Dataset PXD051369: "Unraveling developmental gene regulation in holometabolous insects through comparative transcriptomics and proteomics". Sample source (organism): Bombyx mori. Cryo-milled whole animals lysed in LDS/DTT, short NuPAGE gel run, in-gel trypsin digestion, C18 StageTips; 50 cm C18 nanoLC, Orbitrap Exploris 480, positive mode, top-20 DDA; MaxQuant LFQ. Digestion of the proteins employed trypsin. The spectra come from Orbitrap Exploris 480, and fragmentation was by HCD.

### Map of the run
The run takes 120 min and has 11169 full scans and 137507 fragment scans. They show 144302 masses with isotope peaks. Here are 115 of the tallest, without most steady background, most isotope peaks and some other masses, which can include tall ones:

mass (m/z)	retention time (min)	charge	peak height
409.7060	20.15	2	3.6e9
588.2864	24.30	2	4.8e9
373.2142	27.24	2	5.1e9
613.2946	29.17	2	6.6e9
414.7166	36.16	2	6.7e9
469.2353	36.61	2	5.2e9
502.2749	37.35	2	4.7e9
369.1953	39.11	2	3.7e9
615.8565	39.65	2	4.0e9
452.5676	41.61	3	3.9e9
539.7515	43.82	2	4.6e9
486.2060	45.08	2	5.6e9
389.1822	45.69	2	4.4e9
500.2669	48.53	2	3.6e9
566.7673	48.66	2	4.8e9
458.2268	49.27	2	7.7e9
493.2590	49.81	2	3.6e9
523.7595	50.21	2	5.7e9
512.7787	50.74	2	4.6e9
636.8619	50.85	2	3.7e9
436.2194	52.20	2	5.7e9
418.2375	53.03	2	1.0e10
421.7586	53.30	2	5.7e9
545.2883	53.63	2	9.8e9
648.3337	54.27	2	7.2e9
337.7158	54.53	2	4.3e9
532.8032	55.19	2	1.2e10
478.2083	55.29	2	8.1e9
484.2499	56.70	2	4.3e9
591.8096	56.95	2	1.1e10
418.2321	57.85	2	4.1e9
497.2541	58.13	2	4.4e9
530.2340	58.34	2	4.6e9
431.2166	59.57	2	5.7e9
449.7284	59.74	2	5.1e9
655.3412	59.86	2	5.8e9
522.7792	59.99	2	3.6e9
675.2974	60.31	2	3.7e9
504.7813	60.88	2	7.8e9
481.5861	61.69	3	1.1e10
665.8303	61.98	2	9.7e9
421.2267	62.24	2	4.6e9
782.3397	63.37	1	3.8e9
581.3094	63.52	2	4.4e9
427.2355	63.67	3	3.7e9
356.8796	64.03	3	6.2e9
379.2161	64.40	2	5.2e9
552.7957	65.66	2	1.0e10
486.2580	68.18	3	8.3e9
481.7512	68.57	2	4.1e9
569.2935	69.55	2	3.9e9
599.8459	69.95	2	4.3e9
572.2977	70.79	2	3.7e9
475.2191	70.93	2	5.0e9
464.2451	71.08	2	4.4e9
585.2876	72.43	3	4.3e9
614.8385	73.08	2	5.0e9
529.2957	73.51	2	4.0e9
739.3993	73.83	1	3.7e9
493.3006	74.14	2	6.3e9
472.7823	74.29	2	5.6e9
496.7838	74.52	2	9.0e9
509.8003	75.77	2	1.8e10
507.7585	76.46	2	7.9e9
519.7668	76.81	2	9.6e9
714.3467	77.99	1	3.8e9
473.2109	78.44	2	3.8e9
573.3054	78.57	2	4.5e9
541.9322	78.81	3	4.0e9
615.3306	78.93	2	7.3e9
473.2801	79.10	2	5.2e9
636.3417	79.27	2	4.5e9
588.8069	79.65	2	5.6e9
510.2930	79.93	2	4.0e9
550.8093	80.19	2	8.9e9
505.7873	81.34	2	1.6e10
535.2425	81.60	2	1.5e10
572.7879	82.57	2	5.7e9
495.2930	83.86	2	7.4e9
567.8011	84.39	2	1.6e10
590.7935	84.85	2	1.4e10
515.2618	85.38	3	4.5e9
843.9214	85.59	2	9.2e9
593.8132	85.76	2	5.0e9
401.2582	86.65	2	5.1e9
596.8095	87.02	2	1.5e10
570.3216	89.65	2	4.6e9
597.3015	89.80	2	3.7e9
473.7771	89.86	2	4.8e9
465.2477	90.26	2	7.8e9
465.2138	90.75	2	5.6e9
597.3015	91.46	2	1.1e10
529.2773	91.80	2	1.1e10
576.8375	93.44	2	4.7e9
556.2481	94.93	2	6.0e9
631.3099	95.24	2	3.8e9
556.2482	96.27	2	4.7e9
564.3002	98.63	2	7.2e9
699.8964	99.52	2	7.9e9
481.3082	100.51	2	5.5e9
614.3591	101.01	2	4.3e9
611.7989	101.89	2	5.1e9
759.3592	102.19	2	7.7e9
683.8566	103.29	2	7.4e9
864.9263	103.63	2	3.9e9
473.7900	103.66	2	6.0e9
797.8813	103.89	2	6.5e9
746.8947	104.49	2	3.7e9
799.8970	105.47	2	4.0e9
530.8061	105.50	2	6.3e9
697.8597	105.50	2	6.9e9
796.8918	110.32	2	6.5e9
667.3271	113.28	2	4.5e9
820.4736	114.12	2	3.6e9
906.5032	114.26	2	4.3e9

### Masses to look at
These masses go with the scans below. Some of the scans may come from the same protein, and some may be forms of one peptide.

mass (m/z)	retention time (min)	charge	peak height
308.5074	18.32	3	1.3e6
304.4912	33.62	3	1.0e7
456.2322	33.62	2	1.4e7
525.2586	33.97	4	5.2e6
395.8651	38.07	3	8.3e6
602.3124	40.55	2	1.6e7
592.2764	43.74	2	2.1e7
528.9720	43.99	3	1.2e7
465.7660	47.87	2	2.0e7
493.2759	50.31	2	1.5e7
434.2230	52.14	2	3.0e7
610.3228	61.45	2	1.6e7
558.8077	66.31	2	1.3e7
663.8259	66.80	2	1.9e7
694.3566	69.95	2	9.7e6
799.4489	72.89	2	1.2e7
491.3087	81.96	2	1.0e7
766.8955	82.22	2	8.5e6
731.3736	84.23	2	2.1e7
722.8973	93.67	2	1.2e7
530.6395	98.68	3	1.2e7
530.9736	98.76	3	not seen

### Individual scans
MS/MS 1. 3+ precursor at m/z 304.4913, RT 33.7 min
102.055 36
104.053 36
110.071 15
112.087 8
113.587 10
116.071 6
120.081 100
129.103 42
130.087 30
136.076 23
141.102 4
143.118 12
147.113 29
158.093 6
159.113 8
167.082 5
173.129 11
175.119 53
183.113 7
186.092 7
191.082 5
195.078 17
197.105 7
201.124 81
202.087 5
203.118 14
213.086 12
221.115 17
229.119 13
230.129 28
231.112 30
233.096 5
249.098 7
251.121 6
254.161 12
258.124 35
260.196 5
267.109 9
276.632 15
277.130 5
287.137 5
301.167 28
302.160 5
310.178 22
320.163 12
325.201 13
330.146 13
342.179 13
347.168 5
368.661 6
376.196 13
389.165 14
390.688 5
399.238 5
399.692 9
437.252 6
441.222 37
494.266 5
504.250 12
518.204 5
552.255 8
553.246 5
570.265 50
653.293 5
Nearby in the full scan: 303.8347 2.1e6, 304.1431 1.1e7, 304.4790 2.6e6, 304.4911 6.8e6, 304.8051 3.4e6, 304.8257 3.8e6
Likeliest peptide: IDLEHER 0.99
Assignments:
  201.124 a2
  175.119 y1
  570.265 y4
  441.222 y3
  102.055 E immonium
  221.115 y3 2+
  276.632 y4-H2O 2+
  110.071 H immonium
  342.179 y5 2+
  229.119 b2
  399.692 y6 2+
  112.087 R-NH3 immonium
  552.255 y4-H2O
  158.093 y1-NH3
  287.137 y2-NH3
  390.688 y6-H2O 2+

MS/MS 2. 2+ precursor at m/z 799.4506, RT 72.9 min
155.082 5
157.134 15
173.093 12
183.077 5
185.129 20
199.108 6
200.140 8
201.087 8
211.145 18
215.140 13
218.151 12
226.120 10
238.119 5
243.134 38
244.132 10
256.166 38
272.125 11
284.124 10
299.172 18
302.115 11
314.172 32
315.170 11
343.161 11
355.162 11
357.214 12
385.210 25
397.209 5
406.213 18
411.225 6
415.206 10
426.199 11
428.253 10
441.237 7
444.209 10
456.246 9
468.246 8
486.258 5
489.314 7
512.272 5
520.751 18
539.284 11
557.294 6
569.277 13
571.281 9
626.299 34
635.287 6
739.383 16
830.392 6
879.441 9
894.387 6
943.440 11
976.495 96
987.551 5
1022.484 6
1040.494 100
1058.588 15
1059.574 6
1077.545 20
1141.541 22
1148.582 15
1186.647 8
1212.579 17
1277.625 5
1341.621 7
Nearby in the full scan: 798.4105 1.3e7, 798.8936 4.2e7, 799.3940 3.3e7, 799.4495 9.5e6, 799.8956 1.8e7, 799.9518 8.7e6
Likeliest peptide: LANLQAQQEITQLK 0.90
Assignments:
  185.129 b2
  299.172 b3
  157.134 a2
  1058.588 y9
  1186.647 y10
  987.551 y8
Further peaks fit a co-eluting peptide: AALEATPGM(+15.99)IGYGMAK [z=2] - y2 218.151, b3 256.166, b4 385.210, y4 406.213, b5 456.246, b6 557.294, y5 569.277, y6 626.299, y7 739.383, y9 943.440, y10 1040.494, y11 1141.541, y12 1212.579, y13 1341.621

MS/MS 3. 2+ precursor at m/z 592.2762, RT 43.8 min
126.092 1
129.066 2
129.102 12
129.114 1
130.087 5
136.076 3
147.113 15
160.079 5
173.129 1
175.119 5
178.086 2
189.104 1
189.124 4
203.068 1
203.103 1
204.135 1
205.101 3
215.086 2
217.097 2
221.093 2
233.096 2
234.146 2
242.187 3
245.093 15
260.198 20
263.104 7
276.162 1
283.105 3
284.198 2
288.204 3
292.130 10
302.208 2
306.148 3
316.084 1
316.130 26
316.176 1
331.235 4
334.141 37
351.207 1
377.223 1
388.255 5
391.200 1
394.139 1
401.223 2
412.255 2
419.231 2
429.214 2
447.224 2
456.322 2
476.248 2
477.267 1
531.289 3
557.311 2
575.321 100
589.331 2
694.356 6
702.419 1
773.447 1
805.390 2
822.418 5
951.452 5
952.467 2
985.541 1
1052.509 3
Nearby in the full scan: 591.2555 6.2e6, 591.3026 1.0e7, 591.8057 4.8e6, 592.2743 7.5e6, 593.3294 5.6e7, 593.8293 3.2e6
Likeliest peptide: MTEQYNELR 0.99
Assignments:
  334.141 a3
  694.356 y5
  951.452 y7
  175.119 y1
  822.418 y6
  136.076 Y immonium
  205.101 a2
  1052.509 y8
  288.204 y2
  531.289 y4
  233.096 b2
  215.086 b2-H2O
  805.390 y6-NH3
  129.114 R immonium

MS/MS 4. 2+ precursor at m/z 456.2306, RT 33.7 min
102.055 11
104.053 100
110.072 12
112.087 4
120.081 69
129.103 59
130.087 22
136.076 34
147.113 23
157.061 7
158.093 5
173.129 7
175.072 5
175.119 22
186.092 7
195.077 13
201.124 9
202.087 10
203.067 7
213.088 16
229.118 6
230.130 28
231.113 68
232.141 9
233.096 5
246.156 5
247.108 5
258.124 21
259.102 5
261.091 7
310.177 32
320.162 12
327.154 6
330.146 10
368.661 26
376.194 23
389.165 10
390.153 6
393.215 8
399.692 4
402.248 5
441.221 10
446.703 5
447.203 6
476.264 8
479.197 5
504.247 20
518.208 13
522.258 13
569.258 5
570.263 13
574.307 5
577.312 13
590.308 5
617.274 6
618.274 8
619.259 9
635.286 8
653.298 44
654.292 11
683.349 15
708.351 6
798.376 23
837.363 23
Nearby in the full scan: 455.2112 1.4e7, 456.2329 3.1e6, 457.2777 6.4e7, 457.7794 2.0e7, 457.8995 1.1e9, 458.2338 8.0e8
Same neutral mass as scan 1, at another charge and at about the same time. Recurring here: scan 1's b2, y1, y3, y4 and y6 2+.
Likeliest peptide: IDLEHER 0.90
Assignments:
  798.376 y6
  175.119 y1
  683.349 y5
  570.263 y4
  110.072 H immonium
  102.055 E immonium
  441.221 y3
  201.124 a2
  229.118 b2
  158.093 y1-NH3
  112.087 R-NH3 immonium
  399.692 y6 2+

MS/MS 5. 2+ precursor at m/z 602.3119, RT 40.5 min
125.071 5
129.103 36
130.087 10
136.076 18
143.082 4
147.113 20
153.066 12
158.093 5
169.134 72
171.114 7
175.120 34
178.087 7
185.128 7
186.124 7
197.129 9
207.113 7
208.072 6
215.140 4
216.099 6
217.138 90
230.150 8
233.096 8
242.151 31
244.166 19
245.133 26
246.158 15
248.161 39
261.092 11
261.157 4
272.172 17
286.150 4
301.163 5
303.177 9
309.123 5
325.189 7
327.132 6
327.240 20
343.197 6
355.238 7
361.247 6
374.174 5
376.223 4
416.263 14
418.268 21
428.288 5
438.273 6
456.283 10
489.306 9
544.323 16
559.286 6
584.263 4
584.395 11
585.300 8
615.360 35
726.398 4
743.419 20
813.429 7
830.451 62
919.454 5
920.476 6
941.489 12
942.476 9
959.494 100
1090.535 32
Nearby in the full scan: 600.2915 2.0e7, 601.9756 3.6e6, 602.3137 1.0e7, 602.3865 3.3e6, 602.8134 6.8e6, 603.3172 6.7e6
Likeliest peptide: IMESQAQLQR 0.99
Assignments:
  959.494 y8
  217.138 a2
  830.451 y7
  615.360 y5
  175.120 y1
  1090.535 y9
  242.151 internal QL
  245.133 b2
  743.419 y6
  544.323 y4
  416.263 y3
  941.489 y8-H2O
  261.092 internal ME
  303.177 y2
  942.476 y8-NH3
  233.096 internal ME-CO
  813.429 y7-NH3
  216.099 internal SQ
  374.174 b3
  158.093 y1-NH3
  726.398 y6-NH3
  286.150 y2-NH3

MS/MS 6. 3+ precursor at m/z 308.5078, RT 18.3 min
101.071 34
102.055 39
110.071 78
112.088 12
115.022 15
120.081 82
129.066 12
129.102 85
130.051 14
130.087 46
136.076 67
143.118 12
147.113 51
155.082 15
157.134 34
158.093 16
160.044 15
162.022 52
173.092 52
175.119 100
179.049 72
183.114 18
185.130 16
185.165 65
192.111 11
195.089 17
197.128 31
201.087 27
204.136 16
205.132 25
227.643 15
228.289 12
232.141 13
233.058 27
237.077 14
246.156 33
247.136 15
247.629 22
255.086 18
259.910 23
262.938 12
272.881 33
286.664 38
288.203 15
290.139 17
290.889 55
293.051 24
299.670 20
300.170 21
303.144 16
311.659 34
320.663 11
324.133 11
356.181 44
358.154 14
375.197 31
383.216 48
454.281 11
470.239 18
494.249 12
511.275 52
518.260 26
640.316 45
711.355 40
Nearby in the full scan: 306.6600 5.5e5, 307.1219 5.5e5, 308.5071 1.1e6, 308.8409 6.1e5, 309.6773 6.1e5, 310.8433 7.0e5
Likeliest peptide: VIAEQHAR 0.99
Assignments:
  175.119 y1
  110.071 H immonium
  185.165 a2
  511.275 y4
  383.216 y3
  640.316 y5
  356.181 y6 2+
  711.355 y6
  102.055 E immonium
  101.071 Q immonium
  311.659 y5-H2O 2+
  246.156 y2
  375.197 b7 2+
  247.629 y4-NH3 2+
  158.093 y1-NH3
  112.088 R-NH3 immonium
  494.249 y4-NH3
  320.663 y5 2+
  192.111 y3 2+

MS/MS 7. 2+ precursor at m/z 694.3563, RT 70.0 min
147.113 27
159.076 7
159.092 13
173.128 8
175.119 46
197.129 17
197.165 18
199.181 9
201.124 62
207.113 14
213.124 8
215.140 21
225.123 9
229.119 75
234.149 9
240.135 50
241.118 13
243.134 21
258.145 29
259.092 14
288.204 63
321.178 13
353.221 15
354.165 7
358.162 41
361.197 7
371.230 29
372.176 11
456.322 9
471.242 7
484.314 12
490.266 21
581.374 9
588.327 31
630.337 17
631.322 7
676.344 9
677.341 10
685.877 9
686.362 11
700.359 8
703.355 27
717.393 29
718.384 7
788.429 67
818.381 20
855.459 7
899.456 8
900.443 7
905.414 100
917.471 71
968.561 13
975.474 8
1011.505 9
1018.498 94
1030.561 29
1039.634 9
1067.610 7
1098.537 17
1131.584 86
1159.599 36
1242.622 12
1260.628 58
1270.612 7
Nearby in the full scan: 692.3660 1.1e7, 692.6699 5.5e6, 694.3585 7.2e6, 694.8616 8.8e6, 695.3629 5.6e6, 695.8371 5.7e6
Likeliest peptide: VEELEAQVSDLR 0.99
Assignments:
  229.119 b2
  917.471 y8
  788.429 y7
  288.204 y2
  201.124 a2
  175.119 y1
  358.162 b3
  1159.599 y10
  1030.561 y9
  717.393 y6
  490.266 y4
  372.176 internal EEL
  899.456 y8-H2O
  700.359 y6-NH3
  354.165 internal EEL-H2O
  900.443 y8-NH3
  471.242 b4

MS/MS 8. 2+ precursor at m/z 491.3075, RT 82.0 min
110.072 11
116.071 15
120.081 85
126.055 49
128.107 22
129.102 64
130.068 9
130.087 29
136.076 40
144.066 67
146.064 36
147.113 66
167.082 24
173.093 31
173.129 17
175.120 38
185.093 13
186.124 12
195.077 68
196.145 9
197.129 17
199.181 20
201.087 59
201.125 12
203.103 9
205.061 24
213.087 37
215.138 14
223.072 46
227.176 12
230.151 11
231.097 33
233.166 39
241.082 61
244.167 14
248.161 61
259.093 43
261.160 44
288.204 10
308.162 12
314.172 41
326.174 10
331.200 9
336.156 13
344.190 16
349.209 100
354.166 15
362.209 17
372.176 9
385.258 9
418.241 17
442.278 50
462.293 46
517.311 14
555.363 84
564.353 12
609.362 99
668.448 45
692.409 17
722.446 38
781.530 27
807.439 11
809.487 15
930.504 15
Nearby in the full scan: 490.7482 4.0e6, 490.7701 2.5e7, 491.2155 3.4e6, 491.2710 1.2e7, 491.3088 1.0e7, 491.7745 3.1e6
Likeliest peptide: AEIILGPIR 0.99
Assignments:
  555.363 y5
  201.087 b2
  442.278 y4
  668.448 y6
  314.172 b3
  175.120 y1
  173.093 a2
  781.530 y7
  288.204 y2
  385.258 y3

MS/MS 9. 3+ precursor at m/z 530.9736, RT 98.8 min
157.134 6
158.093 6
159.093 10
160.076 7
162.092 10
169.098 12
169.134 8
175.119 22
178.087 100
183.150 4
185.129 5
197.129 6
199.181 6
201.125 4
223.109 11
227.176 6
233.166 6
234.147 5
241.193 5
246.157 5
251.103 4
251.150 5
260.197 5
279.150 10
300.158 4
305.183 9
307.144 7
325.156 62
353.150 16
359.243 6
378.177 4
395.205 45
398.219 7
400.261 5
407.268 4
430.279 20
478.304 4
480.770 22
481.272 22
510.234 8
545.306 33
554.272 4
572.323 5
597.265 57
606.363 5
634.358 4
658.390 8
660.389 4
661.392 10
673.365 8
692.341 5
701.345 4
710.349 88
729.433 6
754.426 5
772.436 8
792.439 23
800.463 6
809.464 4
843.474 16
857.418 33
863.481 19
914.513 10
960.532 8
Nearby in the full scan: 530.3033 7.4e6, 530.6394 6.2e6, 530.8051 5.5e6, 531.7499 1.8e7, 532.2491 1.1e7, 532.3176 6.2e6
Likeliest peptide: EPLLHTVAALDALAR isolated at M+1 0.99
Assignments:
  545.306 y5
  175.119 y1
  430.279 y4
  843.474 b8-H2O
  914.513 b9-H2O
  658.390 y6
  673.365 b6-H2O
  772.436 b7-H2O
  359.243 y3
  729.433 y7
  800.463 y8
  158.093 y1-NH3
  246.157 y2
  572.323 b5-H2O

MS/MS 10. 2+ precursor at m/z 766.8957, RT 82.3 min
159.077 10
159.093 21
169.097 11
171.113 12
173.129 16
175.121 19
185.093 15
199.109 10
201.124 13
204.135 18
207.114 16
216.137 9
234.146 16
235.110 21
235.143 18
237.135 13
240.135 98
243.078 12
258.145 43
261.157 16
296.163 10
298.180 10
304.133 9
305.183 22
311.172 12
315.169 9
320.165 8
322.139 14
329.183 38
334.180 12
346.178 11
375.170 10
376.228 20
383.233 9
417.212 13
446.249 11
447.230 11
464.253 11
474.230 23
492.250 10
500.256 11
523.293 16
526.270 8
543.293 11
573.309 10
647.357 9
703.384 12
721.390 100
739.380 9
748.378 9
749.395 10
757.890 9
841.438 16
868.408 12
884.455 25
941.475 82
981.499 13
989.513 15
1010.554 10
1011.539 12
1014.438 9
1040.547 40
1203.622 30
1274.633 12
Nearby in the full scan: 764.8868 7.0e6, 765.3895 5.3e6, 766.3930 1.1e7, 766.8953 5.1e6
Likeliest peptide: GTVAYVGYPTFATGK isolated at M+1 0.99
Assignments:
  721.390 y7
  240.135 b3-H2O
  941.475 y9
  258.145 b3
  1040.547 y10
  329.183 b4
  1203.622 y11
  884.455 y8
  474.230 b5-H2O
  305.183 y3
  235.110 internal AY
  204.135 y2
  173.129 internal TV-CO
  207.114 internal AY-CO
  523.293 y5
  417.212 internal VGYP
  201.124 internal TV
  334.180 internal VAY
  1274.633 y12
  703.384 y7-H2O
  171.113 internal VA
  311.172 b4-H2O
  346.178 internal PTF
  464.253 a5
  492.250 b5
  199.109 internal PT
  573.309 b6-H2O
  159.077 b2
  757.890 prec-NH3 2+

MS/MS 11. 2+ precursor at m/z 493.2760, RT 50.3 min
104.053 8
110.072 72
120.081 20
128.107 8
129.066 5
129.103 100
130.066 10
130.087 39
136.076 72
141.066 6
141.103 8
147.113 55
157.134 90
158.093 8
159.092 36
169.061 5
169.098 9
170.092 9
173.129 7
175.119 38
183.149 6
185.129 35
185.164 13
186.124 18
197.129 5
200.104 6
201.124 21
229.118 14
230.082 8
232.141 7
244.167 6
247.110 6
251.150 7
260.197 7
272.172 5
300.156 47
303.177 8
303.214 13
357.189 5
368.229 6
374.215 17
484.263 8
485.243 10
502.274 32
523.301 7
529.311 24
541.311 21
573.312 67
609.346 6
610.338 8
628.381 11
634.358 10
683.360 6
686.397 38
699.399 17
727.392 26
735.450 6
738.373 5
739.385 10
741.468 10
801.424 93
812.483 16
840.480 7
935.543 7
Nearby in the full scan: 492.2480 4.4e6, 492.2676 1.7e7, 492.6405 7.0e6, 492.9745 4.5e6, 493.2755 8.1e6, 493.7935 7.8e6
Likeliest peptide: ALDLAQAGAR 0.99
Assignments:
  801.424 y8
  157.134 a2
  573.312 y6
  300.156 b3
  686.397 y7
  175.119 y1
  185.129 b2
  502.274 y5
  374.215 y4
  485.243 y5-NH3
  303.177 y3
  158.093 y1-NH3
  200.104 internal AGA
  357.189 y4-NH3
Further peaks fit a co-eluting peptide: KLSIVGHLVPEKR [z=3] - y2 303.214, y4 529.311, y5 628.381, b7 735.450, y6 741.468, y8 935.543

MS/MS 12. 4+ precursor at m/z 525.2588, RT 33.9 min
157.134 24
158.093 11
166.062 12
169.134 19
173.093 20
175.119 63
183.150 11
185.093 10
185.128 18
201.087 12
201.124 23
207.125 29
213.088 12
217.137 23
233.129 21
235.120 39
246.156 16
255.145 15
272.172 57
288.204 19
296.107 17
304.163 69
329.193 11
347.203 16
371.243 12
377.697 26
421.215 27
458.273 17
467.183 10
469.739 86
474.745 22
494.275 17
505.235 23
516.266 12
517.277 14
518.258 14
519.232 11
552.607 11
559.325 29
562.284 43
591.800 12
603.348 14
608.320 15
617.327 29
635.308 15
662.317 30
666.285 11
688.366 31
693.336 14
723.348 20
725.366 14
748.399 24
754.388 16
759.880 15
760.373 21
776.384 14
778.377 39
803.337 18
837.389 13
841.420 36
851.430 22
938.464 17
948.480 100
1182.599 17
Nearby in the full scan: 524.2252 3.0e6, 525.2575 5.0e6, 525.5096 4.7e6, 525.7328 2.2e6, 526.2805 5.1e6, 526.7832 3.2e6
Likeliest peptide: IAEEHAQHPHPYETSVPR 0.99
Assignments:
  948.480 y8
  175.119 y1
  272.172 y2
  688.366 y6
  662.317 y17 3+
  559.325 y5
  157.134 a2
  474.745 y8 2+
  851.430 y7
  185.128 b2
  458.273 y4
  1182.599 y10
  759.880 y13 2+
  255.145 y2-NH3
  591.800 y10 2+
  371.243 y3
  158.093 y1-NH3
  552.607 y14 3+

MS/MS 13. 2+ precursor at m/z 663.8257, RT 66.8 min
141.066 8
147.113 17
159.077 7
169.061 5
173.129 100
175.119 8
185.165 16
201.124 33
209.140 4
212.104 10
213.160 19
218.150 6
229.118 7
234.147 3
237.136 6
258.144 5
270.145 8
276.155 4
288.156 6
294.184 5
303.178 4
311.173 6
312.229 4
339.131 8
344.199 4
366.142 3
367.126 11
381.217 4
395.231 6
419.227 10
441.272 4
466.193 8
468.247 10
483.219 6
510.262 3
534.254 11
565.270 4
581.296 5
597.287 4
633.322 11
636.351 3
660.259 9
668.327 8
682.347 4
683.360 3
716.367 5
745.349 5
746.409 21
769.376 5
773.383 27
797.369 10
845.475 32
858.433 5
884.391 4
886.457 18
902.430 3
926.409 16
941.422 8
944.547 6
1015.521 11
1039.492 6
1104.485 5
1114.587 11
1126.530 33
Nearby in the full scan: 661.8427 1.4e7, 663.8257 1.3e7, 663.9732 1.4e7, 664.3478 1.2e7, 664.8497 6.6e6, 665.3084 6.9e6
Likeliest peptide: TVSLEEAESYAK 0.99
Assignments:
  173.129 a2
  1126.530 y10
  201.124 b2
  147.113 y1
  926.409 y8
  797.369 y7
  468.247 y4
  668.327 y6
  270.145 b3-H2O
  1039.492 y9
  218.150 y2
  288.156 b3
  597.287 y5
  381.217 y3
Further peaks fit a co-eluting peptide: VIVEIGGQVEQR [z=2] - y1 175.119, b2 213.160, y2 303.178, b3 312.229, b4 441.272, y6 716.367, y9 1015.521, y10 1114.587

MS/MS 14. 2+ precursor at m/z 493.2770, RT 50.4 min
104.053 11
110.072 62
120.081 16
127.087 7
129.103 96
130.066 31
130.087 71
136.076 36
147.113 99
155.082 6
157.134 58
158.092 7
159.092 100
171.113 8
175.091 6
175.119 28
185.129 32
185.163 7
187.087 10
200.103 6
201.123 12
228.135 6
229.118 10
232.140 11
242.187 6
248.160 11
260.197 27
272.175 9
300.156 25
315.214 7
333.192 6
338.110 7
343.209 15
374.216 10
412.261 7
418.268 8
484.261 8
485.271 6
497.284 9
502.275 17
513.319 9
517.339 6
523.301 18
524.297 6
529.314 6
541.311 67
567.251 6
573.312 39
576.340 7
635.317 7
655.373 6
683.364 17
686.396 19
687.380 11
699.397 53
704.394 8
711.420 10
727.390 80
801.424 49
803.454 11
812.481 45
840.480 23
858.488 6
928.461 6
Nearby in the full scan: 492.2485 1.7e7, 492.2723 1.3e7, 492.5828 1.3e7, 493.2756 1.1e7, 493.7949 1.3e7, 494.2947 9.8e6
The same precursor as scan 11 and at about the same time. Recurring here: scan 11's b2, b3, y1, y4, y5, y6, y7 and y8.
Likeliest peptide: ALDLAQAGAR 0.99
Assignments:
  157.134 a2
  801.424 y8
  573.312 y6
  185.129 b2
  175.119 y1
  300.156 b3
  686.396 y7
  502.275 y5
  374.216 y4
  158.092 y1-NH3
  200.103 internal AGA

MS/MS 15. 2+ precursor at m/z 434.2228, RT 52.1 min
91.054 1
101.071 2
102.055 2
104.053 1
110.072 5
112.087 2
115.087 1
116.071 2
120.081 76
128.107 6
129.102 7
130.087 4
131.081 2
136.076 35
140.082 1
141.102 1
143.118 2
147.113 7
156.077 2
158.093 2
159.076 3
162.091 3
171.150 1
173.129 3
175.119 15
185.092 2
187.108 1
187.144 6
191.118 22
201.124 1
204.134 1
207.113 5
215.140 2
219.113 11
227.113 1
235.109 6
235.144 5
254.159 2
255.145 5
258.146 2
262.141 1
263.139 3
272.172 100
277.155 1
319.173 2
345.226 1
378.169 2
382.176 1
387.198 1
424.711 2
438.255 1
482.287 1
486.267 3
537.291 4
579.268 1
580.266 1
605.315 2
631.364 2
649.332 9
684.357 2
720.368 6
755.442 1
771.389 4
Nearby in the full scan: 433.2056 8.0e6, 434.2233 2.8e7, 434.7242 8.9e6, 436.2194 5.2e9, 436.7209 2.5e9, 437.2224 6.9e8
Likeliest peptide: FAYVDPR 0.99
Assignments:
  272.172 y2
  120.081 F immonium
  136.076 Y immonium
  191.118 a2
  175.119 y1
  219.113 b2
  649.332 y5
  235.109 internal AY
  720.368 y6
  207.113 internal AY-CO
  235.144 internal YV-CO
  255.145 y2-NH3
  486.267 y4
  263.139 internal YV
  378.169 internal YVD
  254.159 y2-H2O
  158.093 y1-NH3
  112.087 R-NH3 immonium
  382.176 b3
  387.198 y3

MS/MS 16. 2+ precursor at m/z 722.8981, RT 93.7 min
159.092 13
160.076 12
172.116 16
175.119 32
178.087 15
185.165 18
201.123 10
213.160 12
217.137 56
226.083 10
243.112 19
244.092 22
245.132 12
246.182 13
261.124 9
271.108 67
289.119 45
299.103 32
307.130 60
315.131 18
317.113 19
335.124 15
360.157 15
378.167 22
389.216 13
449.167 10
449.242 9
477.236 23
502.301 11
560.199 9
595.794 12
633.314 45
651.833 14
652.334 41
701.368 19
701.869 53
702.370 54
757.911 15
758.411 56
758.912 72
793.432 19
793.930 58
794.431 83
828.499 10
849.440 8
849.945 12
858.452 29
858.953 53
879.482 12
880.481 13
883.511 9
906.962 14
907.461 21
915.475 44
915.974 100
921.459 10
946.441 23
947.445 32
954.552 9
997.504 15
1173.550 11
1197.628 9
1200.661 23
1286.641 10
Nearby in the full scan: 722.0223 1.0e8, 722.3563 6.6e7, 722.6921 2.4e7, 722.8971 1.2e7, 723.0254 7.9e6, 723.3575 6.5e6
Likeliest peptide: MLGSDINLVIAGNK 0.90
Assignments:
  217.137 a2
  1200.661 y12
  389.216 y4
  245.132 b2
  502.301 y5
  828.499 y8

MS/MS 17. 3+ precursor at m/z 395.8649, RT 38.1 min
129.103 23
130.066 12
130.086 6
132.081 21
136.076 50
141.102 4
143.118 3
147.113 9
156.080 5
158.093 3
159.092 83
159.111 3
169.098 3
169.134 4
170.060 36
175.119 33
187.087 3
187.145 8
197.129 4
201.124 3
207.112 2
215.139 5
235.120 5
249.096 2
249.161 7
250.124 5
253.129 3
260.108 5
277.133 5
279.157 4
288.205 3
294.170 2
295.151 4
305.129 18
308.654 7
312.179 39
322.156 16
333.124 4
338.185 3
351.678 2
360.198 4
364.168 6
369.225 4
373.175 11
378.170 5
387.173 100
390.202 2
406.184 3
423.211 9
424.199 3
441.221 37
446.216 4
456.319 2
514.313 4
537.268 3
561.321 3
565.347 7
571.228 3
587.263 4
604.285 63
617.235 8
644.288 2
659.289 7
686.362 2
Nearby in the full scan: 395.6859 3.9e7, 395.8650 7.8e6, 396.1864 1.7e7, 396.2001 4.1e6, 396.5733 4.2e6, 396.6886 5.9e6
Likeliest peptide: YIEDKFNEK 0.90
Assignments:
  136.076 Y immonium
  129.103 y1-H2O
  130.066 y2-NH3 2+
  373.175 y3-NH3
  147.113 y1
  249.161 a2
  130.086 y1-NH3
  446.216 y7-H2O 2+
  537.268 y4
  187.087 y3-NH3 2+
  390.202 y3

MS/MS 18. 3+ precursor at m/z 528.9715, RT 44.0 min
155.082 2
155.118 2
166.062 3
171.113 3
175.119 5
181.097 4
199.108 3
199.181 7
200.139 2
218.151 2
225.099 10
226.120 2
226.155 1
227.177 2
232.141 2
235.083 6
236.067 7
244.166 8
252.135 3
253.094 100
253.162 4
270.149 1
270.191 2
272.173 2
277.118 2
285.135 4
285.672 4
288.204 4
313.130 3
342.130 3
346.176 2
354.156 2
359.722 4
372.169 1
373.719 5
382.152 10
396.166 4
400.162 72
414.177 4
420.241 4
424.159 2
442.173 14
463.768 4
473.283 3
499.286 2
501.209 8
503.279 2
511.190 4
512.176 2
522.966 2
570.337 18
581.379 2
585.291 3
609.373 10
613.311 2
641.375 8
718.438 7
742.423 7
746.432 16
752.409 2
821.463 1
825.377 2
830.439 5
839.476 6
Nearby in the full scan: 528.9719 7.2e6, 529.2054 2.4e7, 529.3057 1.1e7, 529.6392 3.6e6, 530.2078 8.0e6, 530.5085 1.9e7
Likeliest peptide: LRPLEHPTAPGAVAR 0.99
Assignments:
  570.337 y6
  746.432 b6
  609.373 b5
  641.375 y7
  742.423 y8
  718.438 a6
  839.476 y9
  175.119 y1
  373.719 b6 2+
  285.672 y6 2+
  463.768 b8-H2O 2+
  420.241 y9 2+
  473.283 y5
  581.379 a5
  499.286 b9-H2O 2+
  270.191 b2
  522.966 prec-H2O 3+
  226.120 internal APG
  821.463 y9-H2O

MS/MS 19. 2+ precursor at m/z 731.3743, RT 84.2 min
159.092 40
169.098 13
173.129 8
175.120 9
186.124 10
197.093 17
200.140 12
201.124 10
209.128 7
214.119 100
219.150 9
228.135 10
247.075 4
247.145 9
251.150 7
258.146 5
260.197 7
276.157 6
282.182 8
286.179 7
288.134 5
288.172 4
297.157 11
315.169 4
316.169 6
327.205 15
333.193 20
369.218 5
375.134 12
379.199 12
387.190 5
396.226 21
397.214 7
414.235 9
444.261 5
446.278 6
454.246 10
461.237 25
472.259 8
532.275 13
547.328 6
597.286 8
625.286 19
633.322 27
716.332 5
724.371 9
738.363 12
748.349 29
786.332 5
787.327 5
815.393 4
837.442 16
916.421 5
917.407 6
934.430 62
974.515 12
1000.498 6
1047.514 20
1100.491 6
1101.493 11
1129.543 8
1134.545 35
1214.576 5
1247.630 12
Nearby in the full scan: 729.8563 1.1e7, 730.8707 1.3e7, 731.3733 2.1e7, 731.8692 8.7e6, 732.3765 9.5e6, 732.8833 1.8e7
Likeliest peptide: VNLSIWDTAGQEK isolated at M+1 0.99
Assignments:
  214.119 b2
  934.430 y8
  159.092 W immonium
  1134.545 y10
  748.349 y7
  633.322 y6
  461.237 y4
  396.226 b4-H2O
  1047.514 y9
  197.093 b2-NH3
  327.205 b3
  532.275 y5
  1247.630 y11
  200.140 internal NL-CO
  297.157 internal NLS-H2O
  228.135 internal NL
  201.124 internal LS
  186.124 a2
  414.235 b4
  173.129 internal LS-CO
  276.157 y2
  917.407 y8-NH3
  387.190 y3-NH3
  916.421 y8-H2O
  258.146 y2-H2O
  315.169 internal NLS

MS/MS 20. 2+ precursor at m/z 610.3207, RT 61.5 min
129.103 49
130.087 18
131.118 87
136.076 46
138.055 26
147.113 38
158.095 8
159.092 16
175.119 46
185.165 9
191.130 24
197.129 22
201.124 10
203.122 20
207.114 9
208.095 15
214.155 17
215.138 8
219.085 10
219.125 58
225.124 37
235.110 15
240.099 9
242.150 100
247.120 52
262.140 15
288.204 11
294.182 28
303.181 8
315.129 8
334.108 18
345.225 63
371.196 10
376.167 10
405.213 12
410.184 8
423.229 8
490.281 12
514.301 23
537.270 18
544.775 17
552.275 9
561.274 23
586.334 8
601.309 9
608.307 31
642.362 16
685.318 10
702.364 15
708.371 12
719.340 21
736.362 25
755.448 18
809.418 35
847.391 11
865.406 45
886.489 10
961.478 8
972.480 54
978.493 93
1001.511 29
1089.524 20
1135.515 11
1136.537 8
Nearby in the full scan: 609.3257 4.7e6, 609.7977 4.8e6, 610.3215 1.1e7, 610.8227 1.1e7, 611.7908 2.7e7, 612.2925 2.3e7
Likeliest peptide: LQLEQANEFK 0.99
Assignments:
  242.150 b2
  978.493 y8
  129.103 y1-H2O
  865.406 y7
  147.113 y1
  225.124 b2-NH3
  608.307 y5
  294.182 y2
  736.362 y6
  719.340 y6-NH3
  1089.524 y9-NH3
  537.270 y4
  130.087 y1-NH3
  544.775 y9-H2O 2+
  214.155 a2
  405.213 y3-H2O
  847.391 y7-H2O
  371.196 internal QLE
  601.309 prec-H2O 2+
  315.129 internal ANE
  961.478 y8-NH3
  423.229 y3

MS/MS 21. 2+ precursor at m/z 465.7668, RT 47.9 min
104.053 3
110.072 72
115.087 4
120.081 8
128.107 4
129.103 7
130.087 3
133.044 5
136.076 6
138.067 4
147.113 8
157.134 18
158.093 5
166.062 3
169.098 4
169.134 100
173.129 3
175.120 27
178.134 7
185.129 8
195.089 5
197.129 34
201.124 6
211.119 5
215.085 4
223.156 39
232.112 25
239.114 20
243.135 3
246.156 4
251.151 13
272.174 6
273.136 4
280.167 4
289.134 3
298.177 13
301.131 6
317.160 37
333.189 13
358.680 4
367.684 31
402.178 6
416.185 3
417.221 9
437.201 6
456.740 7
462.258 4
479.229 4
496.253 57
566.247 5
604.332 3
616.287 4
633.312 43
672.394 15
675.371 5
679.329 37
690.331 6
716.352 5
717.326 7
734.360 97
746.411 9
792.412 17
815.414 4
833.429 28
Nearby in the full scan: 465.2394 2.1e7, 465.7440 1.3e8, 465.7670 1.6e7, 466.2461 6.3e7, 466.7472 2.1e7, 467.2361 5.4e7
Likeliest peptide: ALAADASALK 0.90
Assignments:
  157.134 a2
  746.411 y8
  185.129 b2
  147.113 y1
  129.103 y1-H2O
  675.371 y7
  604.332 y6
  130.087 y1-NH3

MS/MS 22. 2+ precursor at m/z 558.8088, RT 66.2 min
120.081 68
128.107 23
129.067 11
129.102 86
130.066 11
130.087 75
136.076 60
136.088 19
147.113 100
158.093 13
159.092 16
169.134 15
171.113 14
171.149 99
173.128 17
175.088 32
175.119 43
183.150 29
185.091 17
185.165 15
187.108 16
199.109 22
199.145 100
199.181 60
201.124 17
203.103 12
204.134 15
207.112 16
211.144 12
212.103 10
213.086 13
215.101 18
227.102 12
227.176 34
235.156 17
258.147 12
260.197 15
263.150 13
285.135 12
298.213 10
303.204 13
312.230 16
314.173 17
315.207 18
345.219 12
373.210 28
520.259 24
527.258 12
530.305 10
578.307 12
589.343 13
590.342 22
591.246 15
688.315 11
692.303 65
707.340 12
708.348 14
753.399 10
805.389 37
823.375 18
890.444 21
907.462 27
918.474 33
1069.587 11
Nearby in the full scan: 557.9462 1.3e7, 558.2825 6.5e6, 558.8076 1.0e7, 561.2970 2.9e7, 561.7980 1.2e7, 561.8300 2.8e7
Likeliest peptide: VVLLGDGC(+57.02)VGK 0.99
Assignments:
  147.113 y1
  199.145 b2
  171.149 a2
  129.102 y1-H2O
  130.087 y1-NH3
  692.303 y7
  805.389 y8
  918.474 y9
  520.259 y5
  187.108 y2-NH3
  312.230 b3
  204.134 y2
  303.204 y3

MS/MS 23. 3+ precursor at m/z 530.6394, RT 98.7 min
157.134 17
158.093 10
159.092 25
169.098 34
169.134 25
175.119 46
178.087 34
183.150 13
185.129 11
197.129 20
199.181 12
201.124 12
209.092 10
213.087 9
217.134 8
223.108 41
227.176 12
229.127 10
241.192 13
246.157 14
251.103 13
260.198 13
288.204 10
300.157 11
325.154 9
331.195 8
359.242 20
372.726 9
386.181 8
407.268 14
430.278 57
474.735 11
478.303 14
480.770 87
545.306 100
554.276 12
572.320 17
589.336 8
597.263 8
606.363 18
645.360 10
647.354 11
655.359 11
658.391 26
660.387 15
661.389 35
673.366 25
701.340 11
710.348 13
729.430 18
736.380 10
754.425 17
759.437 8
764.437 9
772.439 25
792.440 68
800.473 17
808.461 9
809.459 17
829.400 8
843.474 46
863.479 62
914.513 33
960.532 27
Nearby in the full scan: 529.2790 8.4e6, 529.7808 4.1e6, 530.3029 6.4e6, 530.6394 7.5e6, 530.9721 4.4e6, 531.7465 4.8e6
Likeliest peptide: EPLLHTVAALDALAR 0.99
Assignments:
  545.306 y5
  430.278 y4
  175.119 y1
  843.474 b8-H2O
  914.513 b9-H2O
  658.391 y6
  772.439 b7-H2O
  673.366 b6-H2O
  359.242 y3
  729.430 y7
  800.473 y8
  572.320 b5-H2O
  246.157 y2
  300.157 internal ALD
  209.092 b2-H2O
  158.093 y1-NH3

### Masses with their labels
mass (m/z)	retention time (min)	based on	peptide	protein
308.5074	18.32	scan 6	VIAEQHAR	BmorCPR56
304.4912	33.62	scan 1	IDLEHER	Ras-related protein Rab-21 (A0A8R2QU88)
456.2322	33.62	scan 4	IDLEHER	Ras-related protein Rab-21 (A0A8R2QU88)
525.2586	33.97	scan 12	IAEEHAQHPHPYETSVPR	BmorCPR56
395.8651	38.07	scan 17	YIEDKFNEK	Ras-related protein Rab-21 (A0A8R2QU88)
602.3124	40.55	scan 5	IMESQAQLQR	Dynactin subunit 1 (A0A8R2M9S2)
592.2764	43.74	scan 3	MTEQYNELR	Dynactin subunit 1 (A0A8R2M9S2)
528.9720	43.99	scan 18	LRPLEHPTAPGAVAR	Dynactin subunit 1 (A0A8R2M9S2)
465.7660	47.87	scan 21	ALAADASALK	Dynactin subunit 1 (A0A8R2M9S2)
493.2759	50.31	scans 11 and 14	ALDLAQAGAR	Dynactin subunit 1 (A0A8R2M9S2)
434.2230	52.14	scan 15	FAYVDPR	BmorCPR56
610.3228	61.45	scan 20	LQLEQANEFK	Dynactin subunit 1 (A0A8R2M9S2)
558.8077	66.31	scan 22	VVLLGDGC(+57.02)VGK	Ras-related protein Rab-21 (A0A8R2QU88)
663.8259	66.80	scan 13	TVSLEEAESYAK	Ras-related protein Rab-21 (A0A8R2QU88)
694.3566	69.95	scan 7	VEELEAQVSDLR	Dynactin subunit 1 (A0A8R2M9S2)
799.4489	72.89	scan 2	LANLQAQQEITQLK	Dynactin subunit 1 (A0A8R2M9S2)
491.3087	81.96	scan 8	AEIILGPIR	Dynactin subunit 1 (A0A8R2M9S2)
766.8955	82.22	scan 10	GTVAYVGYPTFATGK isolated at M+1	Dynactin subunit 1 (A0A8R2M9S2)
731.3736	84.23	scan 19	VNLSIWDTAGQEK isolated at M+1	Ras-related protein Rab-21 (A0A8R2QU88)
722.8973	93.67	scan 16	MLGSDINLVIAGNK	Ras-related protein Rab-21 (A0A8R2QU88)
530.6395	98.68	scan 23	EPLLHTVAALDALAR	Dynactin subunit 1 (A0A8R2M9S2)
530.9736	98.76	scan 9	EPLLHTVAALDALAR isolated at M+1	Dynactin subunit 1 (A0A8R2M9S2)

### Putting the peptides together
- Scans 1, 4, 13, 16, 17, 19 and 22: 6 peptides of Ras-related protein Rab-21 (A0A8R2QU88). These scans cover residues 24-34, 41-49, 70-82 and 122-154 of its 220 residues.
- Scans 2, 3, 5, 7, 8, 9, 10, 11, 14, 18, 20, 21 and 23: 11 peptides of Dynactin subunit 1 (A0A8R2M9S2). These scans cover residues 21-35, 206-219, 251-260, 263-272, 422-433, 533-541, 597-606, 641-649, 765-789 and 1154-1168 of its 1323 residues.
- Scans 6, 12 and 15: 3 peptides of Putative cuticle protein (BmorCPR56, C0H6P8). These scans cover residues 65-71, 118-135 and 153-160 of its 183 residues.